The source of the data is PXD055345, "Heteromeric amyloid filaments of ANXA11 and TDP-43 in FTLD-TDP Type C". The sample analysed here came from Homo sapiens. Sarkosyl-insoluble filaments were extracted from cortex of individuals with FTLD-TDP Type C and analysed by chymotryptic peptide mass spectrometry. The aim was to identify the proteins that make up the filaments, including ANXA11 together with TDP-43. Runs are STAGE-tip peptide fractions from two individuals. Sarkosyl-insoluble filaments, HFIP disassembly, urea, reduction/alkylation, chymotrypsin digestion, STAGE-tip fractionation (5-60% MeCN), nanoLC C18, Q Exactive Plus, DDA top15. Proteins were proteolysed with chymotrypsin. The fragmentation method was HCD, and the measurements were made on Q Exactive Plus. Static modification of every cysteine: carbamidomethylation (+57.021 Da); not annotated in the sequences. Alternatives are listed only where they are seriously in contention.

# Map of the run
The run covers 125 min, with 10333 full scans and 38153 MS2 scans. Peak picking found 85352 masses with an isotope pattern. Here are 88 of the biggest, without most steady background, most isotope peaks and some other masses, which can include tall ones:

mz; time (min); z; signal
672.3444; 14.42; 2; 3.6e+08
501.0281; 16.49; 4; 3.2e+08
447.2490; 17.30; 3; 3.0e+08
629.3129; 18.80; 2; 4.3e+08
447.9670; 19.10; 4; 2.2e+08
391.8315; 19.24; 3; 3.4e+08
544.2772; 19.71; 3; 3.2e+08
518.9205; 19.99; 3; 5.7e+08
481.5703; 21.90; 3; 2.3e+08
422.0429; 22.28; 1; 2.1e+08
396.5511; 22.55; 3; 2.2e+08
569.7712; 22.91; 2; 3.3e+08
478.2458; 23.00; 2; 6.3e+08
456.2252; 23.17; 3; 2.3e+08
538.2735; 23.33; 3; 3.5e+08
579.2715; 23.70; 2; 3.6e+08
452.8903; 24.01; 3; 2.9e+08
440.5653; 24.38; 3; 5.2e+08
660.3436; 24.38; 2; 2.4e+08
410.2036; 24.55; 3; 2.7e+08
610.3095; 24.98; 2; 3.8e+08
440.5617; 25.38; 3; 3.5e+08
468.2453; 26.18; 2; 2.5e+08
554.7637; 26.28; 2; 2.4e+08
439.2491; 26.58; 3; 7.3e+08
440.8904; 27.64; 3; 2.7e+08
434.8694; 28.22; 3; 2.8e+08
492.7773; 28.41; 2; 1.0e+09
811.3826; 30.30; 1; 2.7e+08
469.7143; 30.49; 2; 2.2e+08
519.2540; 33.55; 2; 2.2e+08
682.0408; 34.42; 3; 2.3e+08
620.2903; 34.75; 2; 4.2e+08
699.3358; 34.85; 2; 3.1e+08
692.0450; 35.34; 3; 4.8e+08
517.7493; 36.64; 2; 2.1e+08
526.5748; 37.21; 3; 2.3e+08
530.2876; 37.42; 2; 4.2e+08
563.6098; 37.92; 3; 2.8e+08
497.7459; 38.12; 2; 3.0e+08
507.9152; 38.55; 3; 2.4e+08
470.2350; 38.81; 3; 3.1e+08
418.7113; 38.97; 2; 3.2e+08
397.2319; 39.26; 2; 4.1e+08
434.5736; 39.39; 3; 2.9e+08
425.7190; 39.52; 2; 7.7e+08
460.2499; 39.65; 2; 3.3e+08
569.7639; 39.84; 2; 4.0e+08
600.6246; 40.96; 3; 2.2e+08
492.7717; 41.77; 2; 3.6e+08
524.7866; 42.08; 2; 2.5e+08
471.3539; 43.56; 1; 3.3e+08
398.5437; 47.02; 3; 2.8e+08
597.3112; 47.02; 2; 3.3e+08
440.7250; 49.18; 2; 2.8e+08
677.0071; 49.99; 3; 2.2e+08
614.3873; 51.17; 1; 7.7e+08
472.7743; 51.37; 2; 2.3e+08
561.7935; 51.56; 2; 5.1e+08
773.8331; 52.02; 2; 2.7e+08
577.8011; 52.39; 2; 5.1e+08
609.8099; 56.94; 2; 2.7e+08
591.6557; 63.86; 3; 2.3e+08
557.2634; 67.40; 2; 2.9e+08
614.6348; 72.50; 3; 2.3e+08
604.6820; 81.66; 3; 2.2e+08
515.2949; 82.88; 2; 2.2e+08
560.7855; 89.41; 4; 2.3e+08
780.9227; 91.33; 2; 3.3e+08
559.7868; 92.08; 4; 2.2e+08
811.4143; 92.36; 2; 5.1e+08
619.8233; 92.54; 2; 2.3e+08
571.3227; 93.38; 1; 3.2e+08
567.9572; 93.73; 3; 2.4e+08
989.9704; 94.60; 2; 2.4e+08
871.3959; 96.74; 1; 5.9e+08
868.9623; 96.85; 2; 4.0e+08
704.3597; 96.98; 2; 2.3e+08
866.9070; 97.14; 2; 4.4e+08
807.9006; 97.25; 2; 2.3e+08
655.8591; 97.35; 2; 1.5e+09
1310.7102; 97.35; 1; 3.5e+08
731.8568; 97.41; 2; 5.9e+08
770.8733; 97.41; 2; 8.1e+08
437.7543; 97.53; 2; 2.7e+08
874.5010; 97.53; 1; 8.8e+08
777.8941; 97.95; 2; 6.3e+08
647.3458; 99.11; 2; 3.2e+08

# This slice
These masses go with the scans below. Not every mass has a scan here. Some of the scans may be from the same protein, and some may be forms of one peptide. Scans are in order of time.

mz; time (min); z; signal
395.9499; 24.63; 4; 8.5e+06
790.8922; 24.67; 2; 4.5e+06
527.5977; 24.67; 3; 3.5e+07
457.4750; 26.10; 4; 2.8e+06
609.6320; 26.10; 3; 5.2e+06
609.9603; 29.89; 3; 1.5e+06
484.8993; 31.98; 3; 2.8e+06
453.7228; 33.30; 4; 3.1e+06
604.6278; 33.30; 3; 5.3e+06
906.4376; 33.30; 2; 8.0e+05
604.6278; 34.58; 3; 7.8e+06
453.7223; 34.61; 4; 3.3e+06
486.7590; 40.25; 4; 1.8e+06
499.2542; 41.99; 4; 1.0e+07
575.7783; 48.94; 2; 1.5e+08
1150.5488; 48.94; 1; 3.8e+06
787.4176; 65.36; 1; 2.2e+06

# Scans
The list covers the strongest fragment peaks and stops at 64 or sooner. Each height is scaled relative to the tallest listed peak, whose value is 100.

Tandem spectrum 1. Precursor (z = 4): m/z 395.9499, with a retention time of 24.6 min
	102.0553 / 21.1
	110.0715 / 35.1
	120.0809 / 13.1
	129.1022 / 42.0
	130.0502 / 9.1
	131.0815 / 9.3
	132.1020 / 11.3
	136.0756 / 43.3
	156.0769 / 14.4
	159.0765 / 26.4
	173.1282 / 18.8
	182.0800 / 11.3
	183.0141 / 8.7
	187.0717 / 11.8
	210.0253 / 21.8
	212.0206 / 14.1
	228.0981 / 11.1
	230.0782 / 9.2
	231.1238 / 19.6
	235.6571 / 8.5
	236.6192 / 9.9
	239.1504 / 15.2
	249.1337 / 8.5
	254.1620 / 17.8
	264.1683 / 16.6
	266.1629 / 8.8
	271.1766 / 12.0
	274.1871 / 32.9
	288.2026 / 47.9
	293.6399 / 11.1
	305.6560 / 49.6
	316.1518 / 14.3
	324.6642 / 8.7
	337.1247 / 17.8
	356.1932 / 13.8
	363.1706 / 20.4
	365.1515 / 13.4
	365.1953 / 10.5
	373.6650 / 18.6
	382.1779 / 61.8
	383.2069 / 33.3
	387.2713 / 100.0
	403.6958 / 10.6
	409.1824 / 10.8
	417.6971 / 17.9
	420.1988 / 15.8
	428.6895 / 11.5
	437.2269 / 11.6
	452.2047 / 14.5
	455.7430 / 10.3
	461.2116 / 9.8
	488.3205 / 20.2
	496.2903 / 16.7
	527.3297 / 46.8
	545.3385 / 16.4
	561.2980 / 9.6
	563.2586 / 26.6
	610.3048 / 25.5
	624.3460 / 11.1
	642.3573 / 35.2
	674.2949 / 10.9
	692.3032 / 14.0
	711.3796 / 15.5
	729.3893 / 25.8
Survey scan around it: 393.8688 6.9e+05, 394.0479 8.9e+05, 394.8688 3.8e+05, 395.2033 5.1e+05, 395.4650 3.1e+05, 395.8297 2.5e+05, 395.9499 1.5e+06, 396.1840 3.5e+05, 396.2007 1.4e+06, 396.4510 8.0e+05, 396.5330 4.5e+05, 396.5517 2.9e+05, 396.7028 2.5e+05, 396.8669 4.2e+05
Likeliest peptide: KHNGPNDASDGTVRL
P(correct): 99%
Other contenders: none
Source protein: Heterogeneous nuclear ribonucleoprotein H3 (HNRNPH3, P31942)
Ions assigned: 132.1020: y1 +L; 288.2026: y2 +R; 387.2713: y3 +V; 488.3205: y4 +T; 545.3385: y5 +G; 266.1629: b2 +KH; 437.2269: b4 +NG; 324.6642: b6²⁺ +PN; 382.1779: b7²⁺ +D; 417.6971: b8²⁺ +A; 461.2116: b9²⁺ +S; 271.1766: y2-NH3; 235.6571: y4-H2O²⁺; 527.3297: y5-H2O; 264.1683: y5-H2O²⁺; 642.3573: y6-H2O; 729.3893: y7-H2O; 365.1953: y7-H2O²⁺; 249.1337: b2-NH3; 420.1988: b4-NH3; 316.1518: b6-NH3²⁺; 373.6650: b7-NH3²⁺; 409.1824: b8-NH3²⁺; 452.2047: b9-H2O²⁺; 131.0815: internal AS-CO; 159.0765: internal AS; 187.0717: internal DA; 230.0782: internal ND; 110.0715: imm. H

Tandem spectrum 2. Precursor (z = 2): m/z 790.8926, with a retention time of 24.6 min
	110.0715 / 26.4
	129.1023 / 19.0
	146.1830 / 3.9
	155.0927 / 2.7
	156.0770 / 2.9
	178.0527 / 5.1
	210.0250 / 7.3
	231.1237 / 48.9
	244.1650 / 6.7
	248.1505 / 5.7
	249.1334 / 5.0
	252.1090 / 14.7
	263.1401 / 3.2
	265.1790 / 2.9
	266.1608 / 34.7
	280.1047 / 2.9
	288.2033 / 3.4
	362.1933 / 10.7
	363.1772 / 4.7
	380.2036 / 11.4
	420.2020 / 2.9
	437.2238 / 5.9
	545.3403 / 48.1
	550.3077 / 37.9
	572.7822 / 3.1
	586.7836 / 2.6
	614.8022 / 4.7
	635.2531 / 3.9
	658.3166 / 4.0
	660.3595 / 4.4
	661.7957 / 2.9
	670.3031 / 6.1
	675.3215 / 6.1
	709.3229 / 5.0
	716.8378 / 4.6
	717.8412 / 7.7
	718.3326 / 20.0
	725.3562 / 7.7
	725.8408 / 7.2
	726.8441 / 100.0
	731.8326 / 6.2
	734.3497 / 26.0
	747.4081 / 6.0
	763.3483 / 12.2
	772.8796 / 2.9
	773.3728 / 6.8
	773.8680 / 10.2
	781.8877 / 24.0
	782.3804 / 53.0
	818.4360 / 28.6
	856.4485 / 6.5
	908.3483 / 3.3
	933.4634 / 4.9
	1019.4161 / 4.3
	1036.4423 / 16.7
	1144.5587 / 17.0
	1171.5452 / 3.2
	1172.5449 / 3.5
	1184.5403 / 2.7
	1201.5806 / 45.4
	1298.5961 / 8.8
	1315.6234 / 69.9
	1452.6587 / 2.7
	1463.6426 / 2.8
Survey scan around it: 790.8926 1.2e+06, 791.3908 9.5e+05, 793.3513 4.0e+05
Same neutral mass as scan 1, at another charge and at about the same time. Shared peaks include scan 1's b2, b4, y2 and y5.
Likeliest peptide: KHNGPNDASDGTVRL
P(correct): 99%
Other contenders: none
Source protein: Heterogeneous nuclear ribonucleoprotein H3 (HNRNPH3, P31942)
Ions assigned: 288.2033: y2 +RL; 545.3403: y5 +GTV; 818.4360: y8 +ASD; 933.4634: y9 +D; 1144.5587: y11 +PN; 572.7822: y11²⁺; 1201.5806: y12 +G; 1315.6234: y13 +N; 658.3166: y13²⁺; 726.8441: y14²⁺ +H; 266.1608: b2 +KH; 380.2036: b3 +N; 437.2238: b4 +G; 763.3483: b7 +PND; 1036.4423: b10 +ASD; 1298.5961: y13-NH3; 717.8412: y14-H2O²⁺; 718.3326: y14-NH3²⁺; 248.1505: b2-H2O; 249.1334: b2-NH3; 362.1933: b3-H2O; 363.1772: b3-NH3; 420.2020: b4-NH3; 1019.4161: b10-NH3; 716.8378: b14-NH3²⁺; 781.8877: precursor-H2O²⁺; 782.3804: precursor-NH3²⁺; 252.1090: internal HN; 110.0715: imm. H

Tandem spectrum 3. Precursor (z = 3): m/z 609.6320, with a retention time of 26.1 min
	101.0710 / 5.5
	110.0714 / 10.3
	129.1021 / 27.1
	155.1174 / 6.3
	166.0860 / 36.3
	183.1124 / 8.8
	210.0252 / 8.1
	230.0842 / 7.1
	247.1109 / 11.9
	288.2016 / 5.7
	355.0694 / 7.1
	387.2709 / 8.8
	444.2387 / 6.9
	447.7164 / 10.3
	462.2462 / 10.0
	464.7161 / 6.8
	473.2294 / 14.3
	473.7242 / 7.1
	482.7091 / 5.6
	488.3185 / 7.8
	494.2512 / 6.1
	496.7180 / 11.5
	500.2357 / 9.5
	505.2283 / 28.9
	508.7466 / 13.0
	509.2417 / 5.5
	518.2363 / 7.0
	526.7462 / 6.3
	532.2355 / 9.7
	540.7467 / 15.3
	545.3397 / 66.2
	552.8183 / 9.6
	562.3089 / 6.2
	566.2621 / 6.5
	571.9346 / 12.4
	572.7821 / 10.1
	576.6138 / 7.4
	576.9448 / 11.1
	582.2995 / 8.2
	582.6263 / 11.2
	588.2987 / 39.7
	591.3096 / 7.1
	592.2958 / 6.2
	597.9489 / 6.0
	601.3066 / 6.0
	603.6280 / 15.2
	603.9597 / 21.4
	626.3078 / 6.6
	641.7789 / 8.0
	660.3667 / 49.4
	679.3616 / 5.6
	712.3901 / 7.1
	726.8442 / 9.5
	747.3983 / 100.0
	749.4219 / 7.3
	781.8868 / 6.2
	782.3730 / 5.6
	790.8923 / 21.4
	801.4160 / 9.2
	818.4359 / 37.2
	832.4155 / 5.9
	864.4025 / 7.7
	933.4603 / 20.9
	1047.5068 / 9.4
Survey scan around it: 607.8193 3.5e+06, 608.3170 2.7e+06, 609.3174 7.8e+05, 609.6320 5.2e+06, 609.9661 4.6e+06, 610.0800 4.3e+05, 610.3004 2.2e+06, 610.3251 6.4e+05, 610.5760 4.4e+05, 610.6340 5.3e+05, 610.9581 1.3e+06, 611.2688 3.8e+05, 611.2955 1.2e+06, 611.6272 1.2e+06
Compared with scan 2, the neutral mass is about 246.10 Da heavier. Recurring here: scan 2's y2, y5, y8, y9, y11²⁺ and y14²⁺. Shifted by that mass: scan 2's b3 to 626.3078 (b5 here).
Likeliest peptide: VM[Oxidation]KHNGPNDASDGTVRL
P(correct): 99%
Other contenders: none
Source protein: Heterogeneous nuclear ribonucleoprotein H3 (HNRNPH3, P31942)
Ions assigned: 288.2016: y2 +RL; 387.2709: y3 +V; 488.3185: y4 +T; 545.3397: y5 +G; 660.3667: y6 +D; 747.3983: y7 +S; 818.4359: y8 +A; 933.4603: y9 +D; 1047.5068: y10 +N; 572.7821: y11²⁺ +P; 726.8442: y14²⁺ +HNG; 790.8923: y15²⁺ +K; 864.4025: y16²⁺ +M[Oxidation]; 247.1109: b2 +VM[Oxidation]; 626.3078: b5 +KHN; 447.7164: b8²⁺ +GPN; 505.2283: b9²⁺ +D; 540.7467: b10²⁺ +A; 641.7789: b12²⁺ +SD; 801.4160: y8-NH3; 781.8868: y15-H2O²⁺; 782.3730: y15-NH3²⁺; 832.4155: y16-CH4SO²⁺; 183.1124: b2-CH4SO; 494.2512: b4-H2O; 562.3089: b5-CH4SO; 496.7180: b9-NH3²⁺; 532.2355: b10-NH3²⁺; 588.2987: precursor-CH4SO³⁺; 603.6280: precursor-H2O³⁺; 603.9597: precursor-NH3³⁺; 110.0714: imm. H

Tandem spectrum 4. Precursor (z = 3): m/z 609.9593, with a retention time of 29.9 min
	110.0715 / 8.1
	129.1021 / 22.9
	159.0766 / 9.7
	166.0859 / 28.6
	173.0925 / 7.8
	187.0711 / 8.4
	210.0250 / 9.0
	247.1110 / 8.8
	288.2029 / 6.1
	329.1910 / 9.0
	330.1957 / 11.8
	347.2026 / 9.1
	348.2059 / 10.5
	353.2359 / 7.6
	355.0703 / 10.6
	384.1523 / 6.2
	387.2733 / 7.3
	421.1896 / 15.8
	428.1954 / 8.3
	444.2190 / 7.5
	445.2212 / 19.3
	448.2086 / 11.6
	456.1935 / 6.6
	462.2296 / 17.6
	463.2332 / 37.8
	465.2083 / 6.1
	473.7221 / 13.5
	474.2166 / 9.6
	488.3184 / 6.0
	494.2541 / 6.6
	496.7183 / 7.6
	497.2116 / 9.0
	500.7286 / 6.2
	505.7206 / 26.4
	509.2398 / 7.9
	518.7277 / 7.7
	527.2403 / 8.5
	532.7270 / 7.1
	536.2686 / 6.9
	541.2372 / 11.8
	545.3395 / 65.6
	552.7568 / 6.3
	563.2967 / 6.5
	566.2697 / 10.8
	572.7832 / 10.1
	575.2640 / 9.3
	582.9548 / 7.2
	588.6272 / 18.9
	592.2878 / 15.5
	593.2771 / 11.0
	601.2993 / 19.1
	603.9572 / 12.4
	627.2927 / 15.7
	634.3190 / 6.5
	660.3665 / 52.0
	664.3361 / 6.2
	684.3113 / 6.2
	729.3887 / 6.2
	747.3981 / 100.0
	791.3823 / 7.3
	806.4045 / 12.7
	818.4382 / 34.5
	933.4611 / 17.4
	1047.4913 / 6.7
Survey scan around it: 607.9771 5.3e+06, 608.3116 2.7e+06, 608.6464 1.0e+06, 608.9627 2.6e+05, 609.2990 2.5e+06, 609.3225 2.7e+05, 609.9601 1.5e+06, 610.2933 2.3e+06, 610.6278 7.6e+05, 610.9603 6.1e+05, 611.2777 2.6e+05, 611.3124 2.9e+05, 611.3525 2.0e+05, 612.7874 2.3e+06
Compared with scan 3, this peptide measures about 0.98 Da heavier. Shared peaks include that scan's y3, y4, y5, y6, y7, y8, y9 and y11²⁺. Shifted by that mass, divided by the ion's charge: that scan's b5 to 627.2927, b8²⁺ to 448.2086, b9²⁺ to 505.7206, b10²⁺ to 541.2372, y15²⁺ to 791.3823.
Likeliest peptide: VM[Oxidation]KHN[Deamidated]GPNDASDGTVRL
P(correct): 95%
Other contenders: none
Source protein: Heterogeneous nuclear ribonucleoprotein H3 (HNRNPH3, P31942)
Ions assigned: 288.2029: y2 +RL; 387.2733: y3 +V; 488.3184: y4 +T; 545.3395: y5 +G; 660.3665: y6 +D; 747.3981: y7 +S; 818.4382: y8 +A; 933.4611: y9 +D; 572.7832: y11²⁺ +PN; 601.2993: y12²⁺ +G; 791.3823: y15²⁺ +KHN[Deamidated]; 247.1110: b2 +VM[Oxidation]; 627.2927: b5 +KHN[Deamidated]; 684.3113: b6 +G; 448.2086: b8²⁺ +PN; 505.7206: b9²⁺ +D; 541.2372: b10²⁺ +A; 729.3887: y7-H2O; 592.2878: y12-H2O²⁺; 494.2541: b4-H2O; 563.2967: b5-CH4SO; 496.7183: b9-H2O²⁺; 497.2116: b9-NH3²⁺; 532.7270: b10-NH3²⁺; 588.6272: precursor-CH4SO³⁺; 603.9572: precursor-H2O³⁺; 159.0766: internal AS; 187.0711: internal DA; 384.1523: internal N[Deamidated]GPN; 110.0715: imm. H

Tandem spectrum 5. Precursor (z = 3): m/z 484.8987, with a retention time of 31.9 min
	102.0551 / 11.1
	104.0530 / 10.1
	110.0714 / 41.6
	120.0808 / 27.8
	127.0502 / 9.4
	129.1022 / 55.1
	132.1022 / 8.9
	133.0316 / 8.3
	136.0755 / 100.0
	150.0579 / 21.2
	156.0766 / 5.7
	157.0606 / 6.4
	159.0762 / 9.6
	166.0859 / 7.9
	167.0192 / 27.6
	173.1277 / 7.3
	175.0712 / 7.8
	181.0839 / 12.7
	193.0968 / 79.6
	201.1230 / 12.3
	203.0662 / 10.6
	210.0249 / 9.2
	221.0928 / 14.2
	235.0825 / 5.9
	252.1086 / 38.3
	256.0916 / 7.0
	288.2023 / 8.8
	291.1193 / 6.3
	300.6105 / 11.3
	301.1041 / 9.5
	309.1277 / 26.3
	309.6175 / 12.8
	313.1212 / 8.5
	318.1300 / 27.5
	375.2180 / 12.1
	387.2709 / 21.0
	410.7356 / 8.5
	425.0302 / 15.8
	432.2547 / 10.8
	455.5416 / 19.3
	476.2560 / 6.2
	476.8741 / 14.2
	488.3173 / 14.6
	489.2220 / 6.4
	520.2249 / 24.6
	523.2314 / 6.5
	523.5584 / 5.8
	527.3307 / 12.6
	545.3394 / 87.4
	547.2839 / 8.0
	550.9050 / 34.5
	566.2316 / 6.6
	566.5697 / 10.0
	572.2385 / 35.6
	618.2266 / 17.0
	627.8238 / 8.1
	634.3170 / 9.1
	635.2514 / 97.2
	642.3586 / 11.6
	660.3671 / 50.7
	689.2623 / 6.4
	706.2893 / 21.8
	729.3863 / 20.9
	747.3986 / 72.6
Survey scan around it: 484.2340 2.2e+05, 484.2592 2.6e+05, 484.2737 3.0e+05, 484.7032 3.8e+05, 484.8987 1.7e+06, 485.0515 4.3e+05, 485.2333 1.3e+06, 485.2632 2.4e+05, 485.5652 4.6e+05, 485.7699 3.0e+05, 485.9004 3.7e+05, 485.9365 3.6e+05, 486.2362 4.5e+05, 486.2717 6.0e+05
Relative to scan 1, this peptide measures about 128.10 Da lighter. The peaks in common include that scan's y1, y2, y3, y4 and y5. Shifted by that mass, divided by the ion's charge: that scan's b4 to 309.1277 (b3 here), b7²⁺ to 318.1300 (b6²⁺ here).
Likeliest peptide: HNGPNDASDGTVRL
P(correct): 99%
Other contenders: none
Source protein: Heterogeneous nuclear ribonucleoprotein H3 (HNRNPH3, P31942)
Ions assigned: 132.1022: y1 +L; 288.2023: y2 +R; 387.2709: y3 +V; 488.3173: y4 +T; 545.3394: y5 +G; 660.3671: y6 +D; 747.3986: y7 +S; 252.1086: b2 +HN; 309.1277: b3 +G; 520.2249: b5 +PN; 635.2514: b6 +D; 318.1300: b6²⁺; 706.2893: b7 +A; 527.3307: y5-H2O; 642.3586: y6-H2O; 729.3863: y7-H2O; 235.0825: b2-NH3; 291.1193: b3-H2O; 618.2266: b6-NH3; 309.6175: b6-NH3²⁺; 689.2623: b7-NH3; 159.0762: internal AS; 173.1277: internal TV-CO; 175.0712: internal SD-CO; 201.1230: internal TV; 203.0662: internal SD; 110.0714: imm. H

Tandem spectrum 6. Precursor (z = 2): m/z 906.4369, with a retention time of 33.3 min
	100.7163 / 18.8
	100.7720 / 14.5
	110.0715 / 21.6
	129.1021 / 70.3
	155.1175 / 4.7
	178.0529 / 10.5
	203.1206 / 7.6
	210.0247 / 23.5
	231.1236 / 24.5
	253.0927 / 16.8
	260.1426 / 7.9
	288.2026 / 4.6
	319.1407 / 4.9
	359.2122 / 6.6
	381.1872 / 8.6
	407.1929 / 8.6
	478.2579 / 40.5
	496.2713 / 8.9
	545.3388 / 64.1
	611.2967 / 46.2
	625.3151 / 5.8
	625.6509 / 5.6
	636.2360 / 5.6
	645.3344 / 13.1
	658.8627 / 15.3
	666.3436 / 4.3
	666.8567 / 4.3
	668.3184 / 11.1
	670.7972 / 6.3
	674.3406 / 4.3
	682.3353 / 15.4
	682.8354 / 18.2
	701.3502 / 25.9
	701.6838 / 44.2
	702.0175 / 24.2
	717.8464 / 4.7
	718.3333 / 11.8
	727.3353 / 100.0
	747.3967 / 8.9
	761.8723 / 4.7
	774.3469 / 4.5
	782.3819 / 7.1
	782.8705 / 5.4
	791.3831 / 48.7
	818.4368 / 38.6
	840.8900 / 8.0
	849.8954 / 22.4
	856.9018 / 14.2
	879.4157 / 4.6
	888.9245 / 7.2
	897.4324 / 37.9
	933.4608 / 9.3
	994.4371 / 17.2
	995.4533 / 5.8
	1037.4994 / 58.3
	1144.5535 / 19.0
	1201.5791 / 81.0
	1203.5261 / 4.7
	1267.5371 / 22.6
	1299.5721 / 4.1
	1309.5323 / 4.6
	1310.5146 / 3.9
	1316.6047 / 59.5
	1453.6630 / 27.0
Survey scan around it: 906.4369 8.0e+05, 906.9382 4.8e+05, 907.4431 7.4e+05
Against scan 4, the neutral mass is about 16.00 Da lighter. Shared peaks include scan 4's y2, y5, y7, y8, y9 and y15²⁺. Moved by the same mass: that scan's b5 to 611.2967, b6 to 668.3184.
Likeliest peptide: VMKHN[Deamidated]GPNDASDGTVRL
P(correct): 99%
Other contenders: none
Source protein: Heterogeneous nuclear ribonucleoprotein H3 (HNRNPH3, P31942)
Ions assigned: 288.2026: y2 +RL; 545.3388: y5 +GTV; 747.3967: y7 +SD; 818.4368: y8 +A; 933.4608: y9 +D; 1144.5535: y11 +PN; 1201.5791: y12 +G; 1316.6047: y13 +N[Deamidated]; 1453.6630: y14 +H; 727.3353: y14²⁺; 791.3831: y15²⁺ +K; 856.9018: y16²⁺ +M; 359.2122: b3 +VMK; 496.2713: b4 +H; 611.2967: b5 +N[Deamidated]; 668.3184: b6 +G; 879.4157: b8 +PN; 994.4371: b9 +D; 1267.5371: b12 +ASD; 840.8900: b16²⁺; 1299.5721: y13-NH3; 718.3333: y14-H2O²⁺; 782.3819: y15-H2O²⁺; 782.8705: y15-NH3²⁺; 478.2579: b4-H2O; 203.1206: a2; 897.4324: precursor-H2O²⁺; 253.0927: internal HN[Deamidated]; 260.1426: internal MK; 381.1872: internal KHN[Deamidated]; 110.0715: imm. H

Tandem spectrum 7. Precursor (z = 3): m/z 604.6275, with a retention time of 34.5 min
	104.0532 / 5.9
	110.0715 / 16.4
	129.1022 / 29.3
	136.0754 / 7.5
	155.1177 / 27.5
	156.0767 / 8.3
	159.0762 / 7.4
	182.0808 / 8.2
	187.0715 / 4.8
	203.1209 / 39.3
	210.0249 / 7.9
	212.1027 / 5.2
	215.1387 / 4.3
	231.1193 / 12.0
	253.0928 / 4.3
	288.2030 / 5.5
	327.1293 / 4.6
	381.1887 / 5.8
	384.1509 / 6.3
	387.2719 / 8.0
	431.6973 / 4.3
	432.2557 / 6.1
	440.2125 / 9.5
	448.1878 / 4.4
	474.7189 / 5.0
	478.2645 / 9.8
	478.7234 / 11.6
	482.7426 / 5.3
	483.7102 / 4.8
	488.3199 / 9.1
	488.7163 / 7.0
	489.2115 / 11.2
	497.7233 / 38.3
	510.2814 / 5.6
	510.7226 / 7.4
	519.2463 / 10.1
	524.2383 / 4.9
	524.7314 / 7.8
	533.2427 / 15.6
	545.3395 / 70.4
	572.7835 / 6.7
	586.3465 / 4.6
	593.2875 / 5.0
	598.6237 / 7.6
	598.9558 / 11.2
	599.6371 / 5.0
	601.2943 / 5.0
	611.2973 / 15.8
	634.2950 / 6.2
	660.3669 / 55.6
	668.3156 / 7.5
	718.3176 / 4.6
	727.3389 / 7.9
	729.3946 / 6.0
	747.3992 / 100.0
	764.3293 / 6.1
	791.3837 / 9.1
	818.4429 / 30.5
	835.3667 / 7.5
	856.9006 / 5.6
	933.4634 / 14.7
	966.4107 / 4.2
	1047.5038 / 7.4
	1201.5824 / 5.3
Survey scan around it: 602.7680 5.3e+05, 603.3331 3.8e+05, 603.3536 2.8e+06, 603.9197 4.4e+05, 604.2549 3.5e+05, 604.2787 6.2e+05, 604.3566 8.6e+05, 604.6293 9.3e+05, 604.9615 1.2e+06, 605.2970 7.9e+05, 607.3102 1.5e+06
The same neutral mass as scan 6, in a different charge state. The peaks in common include that scan's y5, y7, y8, y9, y12, y14²⁺, y15²⁺ and y16²⁺.
Likeliest peptide: VMKHN[Deamidated]GPNDASDGTVRL
P(correct): 98%
Other contenders: none
Source protein: Heterogeneous nuclear ribonucleoprotein H3 (HNRNPH3, P31942)
Ions assigned: 288.2030: y2 +RL; 387.2719: y3 +V; 488.3199: y4 +T; 545.3395: y5 +G; 660.3669: y6 +D; 747.3992: y7 +S; 818.4429: y8 +A; 933.4634: y9 +D; 1047.5038: y10 +N; 572.7835: y11²⁺ +P; 1201.5824: y12 +G; 601.2943: y12²⁺; 727.3389: y14²⁺ +HN[Deamidated]; 791.3837: y15²⁺ +K; 856.9006: y16²⁺ +M; 231.1193: b2 +VM; 611.2973: b5 +KHN[Deamidated]; 668.3156: b6 +G; 440.2125: b8²⁺ +PN; 497.7233: b9²⁺ +D; 533.2427: b10²⁺ +A; 729.3946: y7-H2O; 478.2645: b4-H2O; 593.2875: b5-H2O; 431.6973: b8-NH3²⁺; 488.7163: b9-H2O²⁺; 489.2115: b9-NH3²⁺; 524.2383: b10-H2O²⁺; 524.7314: b10-NH3²⁺; 203.1209: a2; 598.6237: precursor-H2O³⁺; 598.9558: precursor-NH3³⁺; 159.0762: internal AS; 187.0715: internal DA; 212.1027: internal PN; 253.0928: internal HN[Deamidated]; 327.1293: internal PND; 381.1887: internal KHN[Deamidated]; 384.1509: internal N[Deamidated]GPN; 104.0532: imm. M; 110.0715: imm. H

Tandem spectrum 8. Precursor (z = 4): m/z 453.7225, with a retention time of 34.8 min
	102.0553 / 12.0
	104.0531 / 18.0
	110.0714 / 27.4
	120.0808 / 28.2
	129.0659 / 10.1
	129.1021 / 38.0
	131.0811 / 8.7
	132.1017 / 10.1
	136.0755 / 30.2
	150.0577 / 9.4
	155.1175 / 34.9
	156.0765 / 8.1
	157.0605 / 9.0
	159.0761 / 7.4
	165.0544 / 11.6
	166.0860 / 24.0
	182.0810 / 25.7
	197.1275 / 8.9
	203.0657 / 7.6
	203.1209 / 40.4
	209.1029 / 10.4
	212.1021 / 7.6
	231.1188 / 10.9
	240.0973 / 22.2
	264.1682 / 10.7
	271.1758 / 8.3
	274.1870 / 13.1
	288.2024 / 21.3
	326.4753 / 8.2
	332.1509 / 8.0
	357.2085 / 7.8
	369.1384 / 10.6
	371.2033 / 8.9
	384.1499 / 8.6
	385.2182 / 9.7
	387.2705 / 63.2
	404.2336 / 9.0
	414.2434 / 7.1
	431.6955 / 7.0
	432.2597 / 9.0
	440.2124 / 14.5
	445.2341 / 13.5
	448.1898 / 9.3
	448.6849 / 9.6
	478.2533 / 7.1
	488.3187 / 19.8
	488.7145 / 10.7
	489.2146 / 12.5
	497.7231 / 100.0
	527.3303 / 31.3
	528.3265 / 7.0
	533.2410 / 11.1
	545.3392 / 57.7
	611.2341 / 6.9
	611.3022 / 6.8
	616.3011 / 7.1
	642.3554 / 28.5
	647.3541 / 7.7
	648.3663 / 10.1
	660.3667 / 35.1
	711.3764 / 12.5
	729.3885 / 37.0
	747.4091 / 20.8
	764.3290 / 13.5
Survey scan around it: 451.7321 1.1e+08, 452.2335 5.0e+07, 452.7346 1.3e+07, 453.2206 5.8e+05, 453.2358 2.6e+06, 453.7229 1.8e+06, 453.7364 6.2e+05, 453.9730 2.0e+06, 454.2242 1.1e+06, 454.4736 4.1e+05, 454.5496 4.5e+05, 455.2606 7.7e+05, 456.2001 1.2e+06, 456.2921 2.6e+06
Same neutral mass as scan 7, in a different charge state and at about the same time. Shared peaks include scan 7's b8²⁺, b9²⁺, b10²⁺, y2, y3, y4, y5 and y6.
Likeliest peptide: VMKHN[Deamidated]GPNDASDGTVRL
P(correct): 90%
Other contenders: VMKHNGPN[Deamidated]DASDGTVRL 5%
Localization is not certain.
Source protein: Heterogeneous nuclear ribonucleoprotein H3 (HNRNPH3, P31942)
Ions assigned for the leading candidate: 132.1017: y1 +L; 288.2024: y2 +R; 387.2705: y3 +V; 488.3187: y4 +T; 545.3392: y5 +G; 660.3667: y6 +D; 231.1188: b2 +VM; 611.3022: b5 +KHN[Deamidated]; 440.2124: b8²⁺ +GPN; 497.7231: b9²⁺ +D; 332.1509: b9³⁺; 533.2410: b10²⁺ +A; 271.1758: y2-NH3; 527.3303: y5-H2O; 264.1682: y5-H2O²⁺; 642.3554: y6-H2O; 729.3885: y7-H2O; 431.6955: b8-NH3²⁺; 488.7145: b9-H2O²⁺; 489.2146: b9-NH3²⁺; 203.1209: a2; 131.0811: internal AS-CO; 159.0761: internal AS; 203.0657: internal SD; 212.1021: internal PN; 384.1499: internal N[Deamidated]GPN; 414.2434: internal GTVR; 104.0531: imm. M; 110.0714: imm. H

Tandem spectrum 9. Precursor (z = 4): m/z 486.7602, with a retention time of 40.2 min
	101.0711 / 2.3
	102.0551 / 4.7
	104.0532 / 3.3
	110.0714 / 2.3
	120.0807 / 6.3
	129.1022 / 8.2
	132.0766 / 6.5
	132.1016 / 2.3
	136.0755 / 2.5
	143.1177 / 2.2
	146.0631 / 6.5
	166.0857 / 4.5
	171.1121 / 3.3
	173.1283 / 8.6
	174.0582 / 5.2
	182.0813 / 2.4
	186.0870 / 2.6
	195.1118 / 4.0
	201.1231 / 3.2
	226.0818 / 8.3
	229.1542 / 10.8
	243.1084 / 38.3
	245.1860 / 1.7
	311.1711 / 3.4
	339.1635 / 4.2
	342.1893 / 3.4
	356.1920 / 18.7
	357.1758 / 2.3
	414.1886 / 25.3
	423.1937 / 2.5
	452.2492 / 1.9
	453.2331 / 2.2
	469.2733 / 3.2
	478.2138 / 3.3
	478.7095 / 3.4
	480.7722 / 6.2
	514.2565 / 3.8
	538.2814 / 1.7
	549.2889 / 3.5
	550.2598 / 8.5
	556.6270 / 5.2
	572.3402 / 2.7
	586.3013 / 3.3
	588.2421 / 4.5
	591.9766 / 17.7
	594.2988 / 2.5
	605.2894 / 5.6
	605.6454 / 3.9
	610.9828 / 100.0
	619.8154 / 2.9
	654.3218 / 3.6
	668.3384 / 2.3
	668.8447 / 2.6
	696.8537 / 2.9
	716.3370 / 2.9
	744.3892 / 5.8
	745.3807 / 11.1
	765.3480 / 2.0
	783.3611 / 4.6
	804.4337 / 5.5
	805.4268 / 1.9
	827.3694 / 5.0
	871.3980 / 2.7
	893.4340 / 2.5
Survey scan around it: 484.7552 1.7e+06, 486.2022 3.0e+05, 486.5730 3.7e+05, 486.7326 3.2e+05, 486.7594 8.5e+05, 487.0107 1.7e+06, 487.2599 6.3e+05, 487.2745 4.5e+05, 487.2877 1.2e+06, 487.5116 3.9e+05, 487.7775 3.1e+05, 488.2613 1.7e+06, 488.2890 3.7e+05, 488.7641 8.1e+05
Likeliest peptide: LGQRPGPYDRPIGGR[Dimethyl]GGY
P(correct): 80%
Other contenders: none
Source protein: Heterogeneous nuclear ribonucleoprotein H3 (HNRNPH3, P31942), if the peptide is right
Ions assigned: 182.0813: y1 +Y; 594.2988: y6; 804.4337: y8 +PI; 480.7722: y9²⁺ +R; 538.2814: y10²⁺ +D; 619.8154: y11²⁺ +Y; 668.3384: y12²⁺ +P; 696.8537: y13²⁺ +G; 745.3807: y14²⁺ +P; 549.2889: y15³⁺ +R; 591.9766: y16³⁺ +Q; 610.9828: y17³⁺ +G; 171.1121: b2 +LG; 143.1177: a2; 342.1893: internal GQR; 101.0711: imm. Q; 136.0755: imm. Y; 668.8447: y12²⁺ iso1

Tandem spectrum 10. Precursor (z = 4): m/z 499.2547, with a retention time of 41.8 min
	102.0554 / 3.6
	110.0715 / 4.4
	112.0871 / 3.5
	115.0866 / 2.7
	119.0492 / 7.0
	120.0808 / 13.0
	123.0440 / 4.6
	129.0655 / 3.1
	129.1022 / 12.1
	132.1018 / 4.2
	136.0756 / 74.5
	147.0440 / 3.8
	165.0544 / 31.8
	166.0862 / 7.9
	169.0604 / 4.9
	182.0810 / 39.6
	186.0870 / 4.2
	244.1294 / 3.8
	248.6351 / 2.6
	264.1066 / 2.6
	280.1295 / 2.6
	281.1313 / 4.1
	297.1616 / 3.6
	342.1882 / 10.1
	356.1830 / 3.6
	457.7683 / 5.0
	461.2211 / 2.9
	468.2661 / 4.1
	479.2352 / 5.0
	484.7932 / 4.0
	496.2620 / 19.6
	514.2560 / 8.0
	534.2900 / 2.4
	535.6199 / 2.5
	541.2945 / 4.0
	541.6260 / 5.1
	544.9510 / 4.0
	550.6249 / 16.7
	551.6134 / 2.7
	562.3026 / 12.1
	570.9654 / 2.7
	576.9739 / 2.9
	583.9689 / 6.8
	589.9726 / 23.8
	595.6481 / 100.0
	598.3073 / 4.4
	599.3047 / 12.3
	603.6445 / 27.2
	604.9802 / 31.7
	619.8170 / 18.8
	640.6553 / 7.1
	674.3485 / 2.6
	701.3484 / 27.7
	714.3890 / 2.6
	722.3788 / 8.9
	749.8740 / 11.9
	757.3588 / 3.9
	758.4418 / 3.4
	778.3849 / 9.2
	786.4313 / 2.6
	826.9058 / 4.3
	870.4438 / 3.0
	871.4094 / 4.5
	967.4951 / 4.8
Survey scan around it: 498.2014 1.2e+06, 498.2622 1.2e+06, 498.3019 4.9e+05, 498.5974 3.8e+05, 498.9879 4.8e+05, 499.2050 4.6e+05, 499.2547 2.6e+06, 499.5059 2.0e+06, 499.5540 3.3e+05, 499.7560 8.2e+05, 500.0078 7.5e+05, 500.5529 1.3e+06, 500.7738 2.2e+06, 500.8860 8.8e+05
Likeliest peptide: GQRPGPYDRPIGGR[Dimethyl]GGYY
P(correct): 80%
Other contenders: none
Source protein: Heterogeneous nuclear ribonucleoprotein H3 (HNRNPH3, P31942), if the peptide is right
Ions assigned: 182.0810: y1 +Y; 757.3588: y7; 870.4438: y8 +I; 967.4951: y9 +P; 562.3026: y10²⁺ +R; 619.8170: y11²⁺ +D; 701.3484: y12²⁺ +Y; 749.8740: y13²⁺ +P; 778.3849: y14²⁺ +G; 826.9058: y15²⁺ +P; 551.6134: y15³⁺; 603.6445: y16³⁺ +R; 186.0870: b2 +GQ; 342.1882: b3 +R; 496.2620: b5 +PG; 248.6351: b5²⁺; 297.1616: b6²⁺ +P; 871.4094: b8 +YD; 514.2560: b9²⁺ +R; 550.6249: b16³⁺; 604.9802: b17³⁺ +Y; 169.0604: b2-NH3; 479.2352: b5-NH3; 468.2661: a5; 112.0871: imm. R-NH3; 136.0756: imm. Y

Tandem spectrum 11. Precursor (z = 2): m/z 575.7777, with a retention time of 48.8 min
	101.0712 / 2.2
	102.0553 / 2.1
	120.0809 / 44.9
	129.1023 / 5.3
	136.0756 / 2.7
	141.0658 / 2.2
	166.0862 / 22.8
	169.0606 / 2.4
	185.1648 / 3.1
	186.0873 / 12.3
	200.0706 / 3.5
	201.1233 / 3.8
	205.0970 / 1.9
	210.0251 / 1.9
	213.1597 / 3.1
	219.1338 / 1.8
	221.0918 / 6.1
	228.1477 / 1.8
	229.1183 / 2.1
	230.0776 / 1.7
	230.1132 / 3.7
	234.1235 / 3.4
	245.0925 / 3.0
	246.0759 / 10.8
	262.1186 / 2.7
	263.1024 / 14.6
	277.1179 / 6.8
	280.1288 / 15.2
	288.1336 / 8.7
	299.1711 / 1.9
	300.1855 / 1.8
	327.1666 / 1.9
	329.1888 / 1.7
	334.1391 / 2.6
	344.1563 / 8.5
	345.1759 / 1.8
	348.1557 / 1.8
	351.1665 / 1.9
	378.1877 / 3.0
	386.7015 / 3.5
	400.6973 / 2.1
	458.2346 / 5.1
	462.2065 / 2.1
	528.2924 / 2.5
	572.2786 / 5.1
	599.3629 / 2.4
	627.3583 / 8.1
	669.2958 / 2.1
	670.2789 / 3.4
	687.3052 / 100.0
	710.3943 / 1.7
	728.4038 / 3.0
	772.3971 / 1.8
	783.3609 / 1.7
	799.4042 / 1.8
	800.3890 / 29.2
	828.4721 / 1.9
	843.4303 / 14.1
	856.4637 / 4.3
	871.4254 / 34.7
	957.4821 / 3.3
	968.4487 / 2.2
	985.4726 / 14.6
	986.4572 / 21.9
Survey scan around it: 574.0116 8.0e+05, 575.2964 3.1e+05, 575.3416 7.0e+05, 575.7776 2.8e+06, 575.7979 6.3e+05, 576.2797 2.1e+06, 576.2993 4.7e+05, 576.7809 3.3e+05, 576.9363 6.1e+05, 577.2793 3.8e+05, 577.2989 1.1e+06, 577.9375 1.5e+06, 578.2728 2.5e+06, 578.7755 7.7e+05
Likeliest peptide: RATENDIANF
P(correct): 99%
Other contenders: none
Source protein: Heterogeneous nuclear ribonucleoprotein H3 (HNRNPH3, P31942)
Ions assigned: 166.0862: y1 +F; 280.1288: y2 +N; 351.1665: y3 +A; 228.1477: b2 +RA; 458.2346: b4 +TE; 572.2786: b5 +N; 687.3052: b6 +D; 344.1563: b6²⁺; 800.3890: b7 +I; 400.6973: b7²⁺; 871.4254: b8 +A; 985.4726: b9 +N; 262.1186: y2-H2O; 263.1024: y2-NH3; 334.1391: y3-NH3; 669.2958: b6-H2O; 670.2789: b6-NH3; 783.3609: b7-NH3; 968.4487: b9-NH3; 772.3971: a7; 843.4303: a8; 186.0873: internal AN; 201.1233: internal DI-CO; 229.1183: internal DI; 230.0776: internal ND; 299.1711: internal IAN; 102.0553: imm. E; 120.0809: imm. F

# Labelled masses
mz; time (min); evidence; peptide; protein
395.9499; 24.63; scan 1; KHNGPNDASDGTVRL; HNRNPH3
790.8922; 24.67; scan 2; KHNGPNDASDGTVRL; HNRNPH3
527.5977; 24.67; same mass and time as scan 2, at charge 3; KHNGPNDASDGTVRL; HNRNPH3
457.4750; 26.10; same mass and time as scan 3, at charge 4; VM[Oxidation]KHNGPNDASDGTVRL; HNRNPH3
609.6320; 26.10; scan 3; VM[Oxidation]KHNGPNDASDGTVRL; HNRNPH3
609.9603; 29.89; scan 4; VM[Oxidation]KHN[Deamidated]GPNDASDGTVRL; HNRNPH3
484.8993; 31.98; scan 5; HNGPNDASDGTVRL; HNRNPH3
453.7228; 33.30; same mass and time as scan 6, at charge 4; VMKHN[Deamidated]GPNDASDGTVRL; HNRNPH3
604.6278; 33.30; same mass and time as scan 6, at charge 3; VMKHN[Deamidated]GPNDASDGTVRL; HNRNPH3
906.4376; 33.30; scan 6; VMKHN[Deamidated]GPNDASDGTVRL; HNRNPH3
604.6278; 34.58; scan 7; VMKHN[Deamidated]GPNDASDGTVRL; HNRNPH3
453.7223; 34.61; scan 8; VMKHN[Deamidated]GPNDASDGTVRL (site uncertain); HNRNPH3
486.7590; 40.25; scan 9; LGQRPGPYDRPIGGR[Dimethyl]GGY (uncertain); HNRNPH3, if the peptide is right
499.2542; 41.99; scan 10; GQRPGPYDRPIGGR[Dimethyl]GGYY (uncertain); HNRNPH3, if the peptide is right
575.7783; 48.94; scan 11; RATENDIANF; HNRNPH3
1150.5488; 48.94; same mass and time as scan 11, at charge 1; RATENDIANF; HNRNPH3
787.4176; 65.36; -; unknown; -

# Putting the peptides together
- Scans 1, 2, 3, 4, 5, 6, 7, 8 and 11: 4 peptides of Heterogeneous nuclear ribonucleoprotein H3 (HNRNPH3, P31942). These scans cover residues 4-20 and 205-214 of its 346 residues. Scans 9 and 10 may belong here too.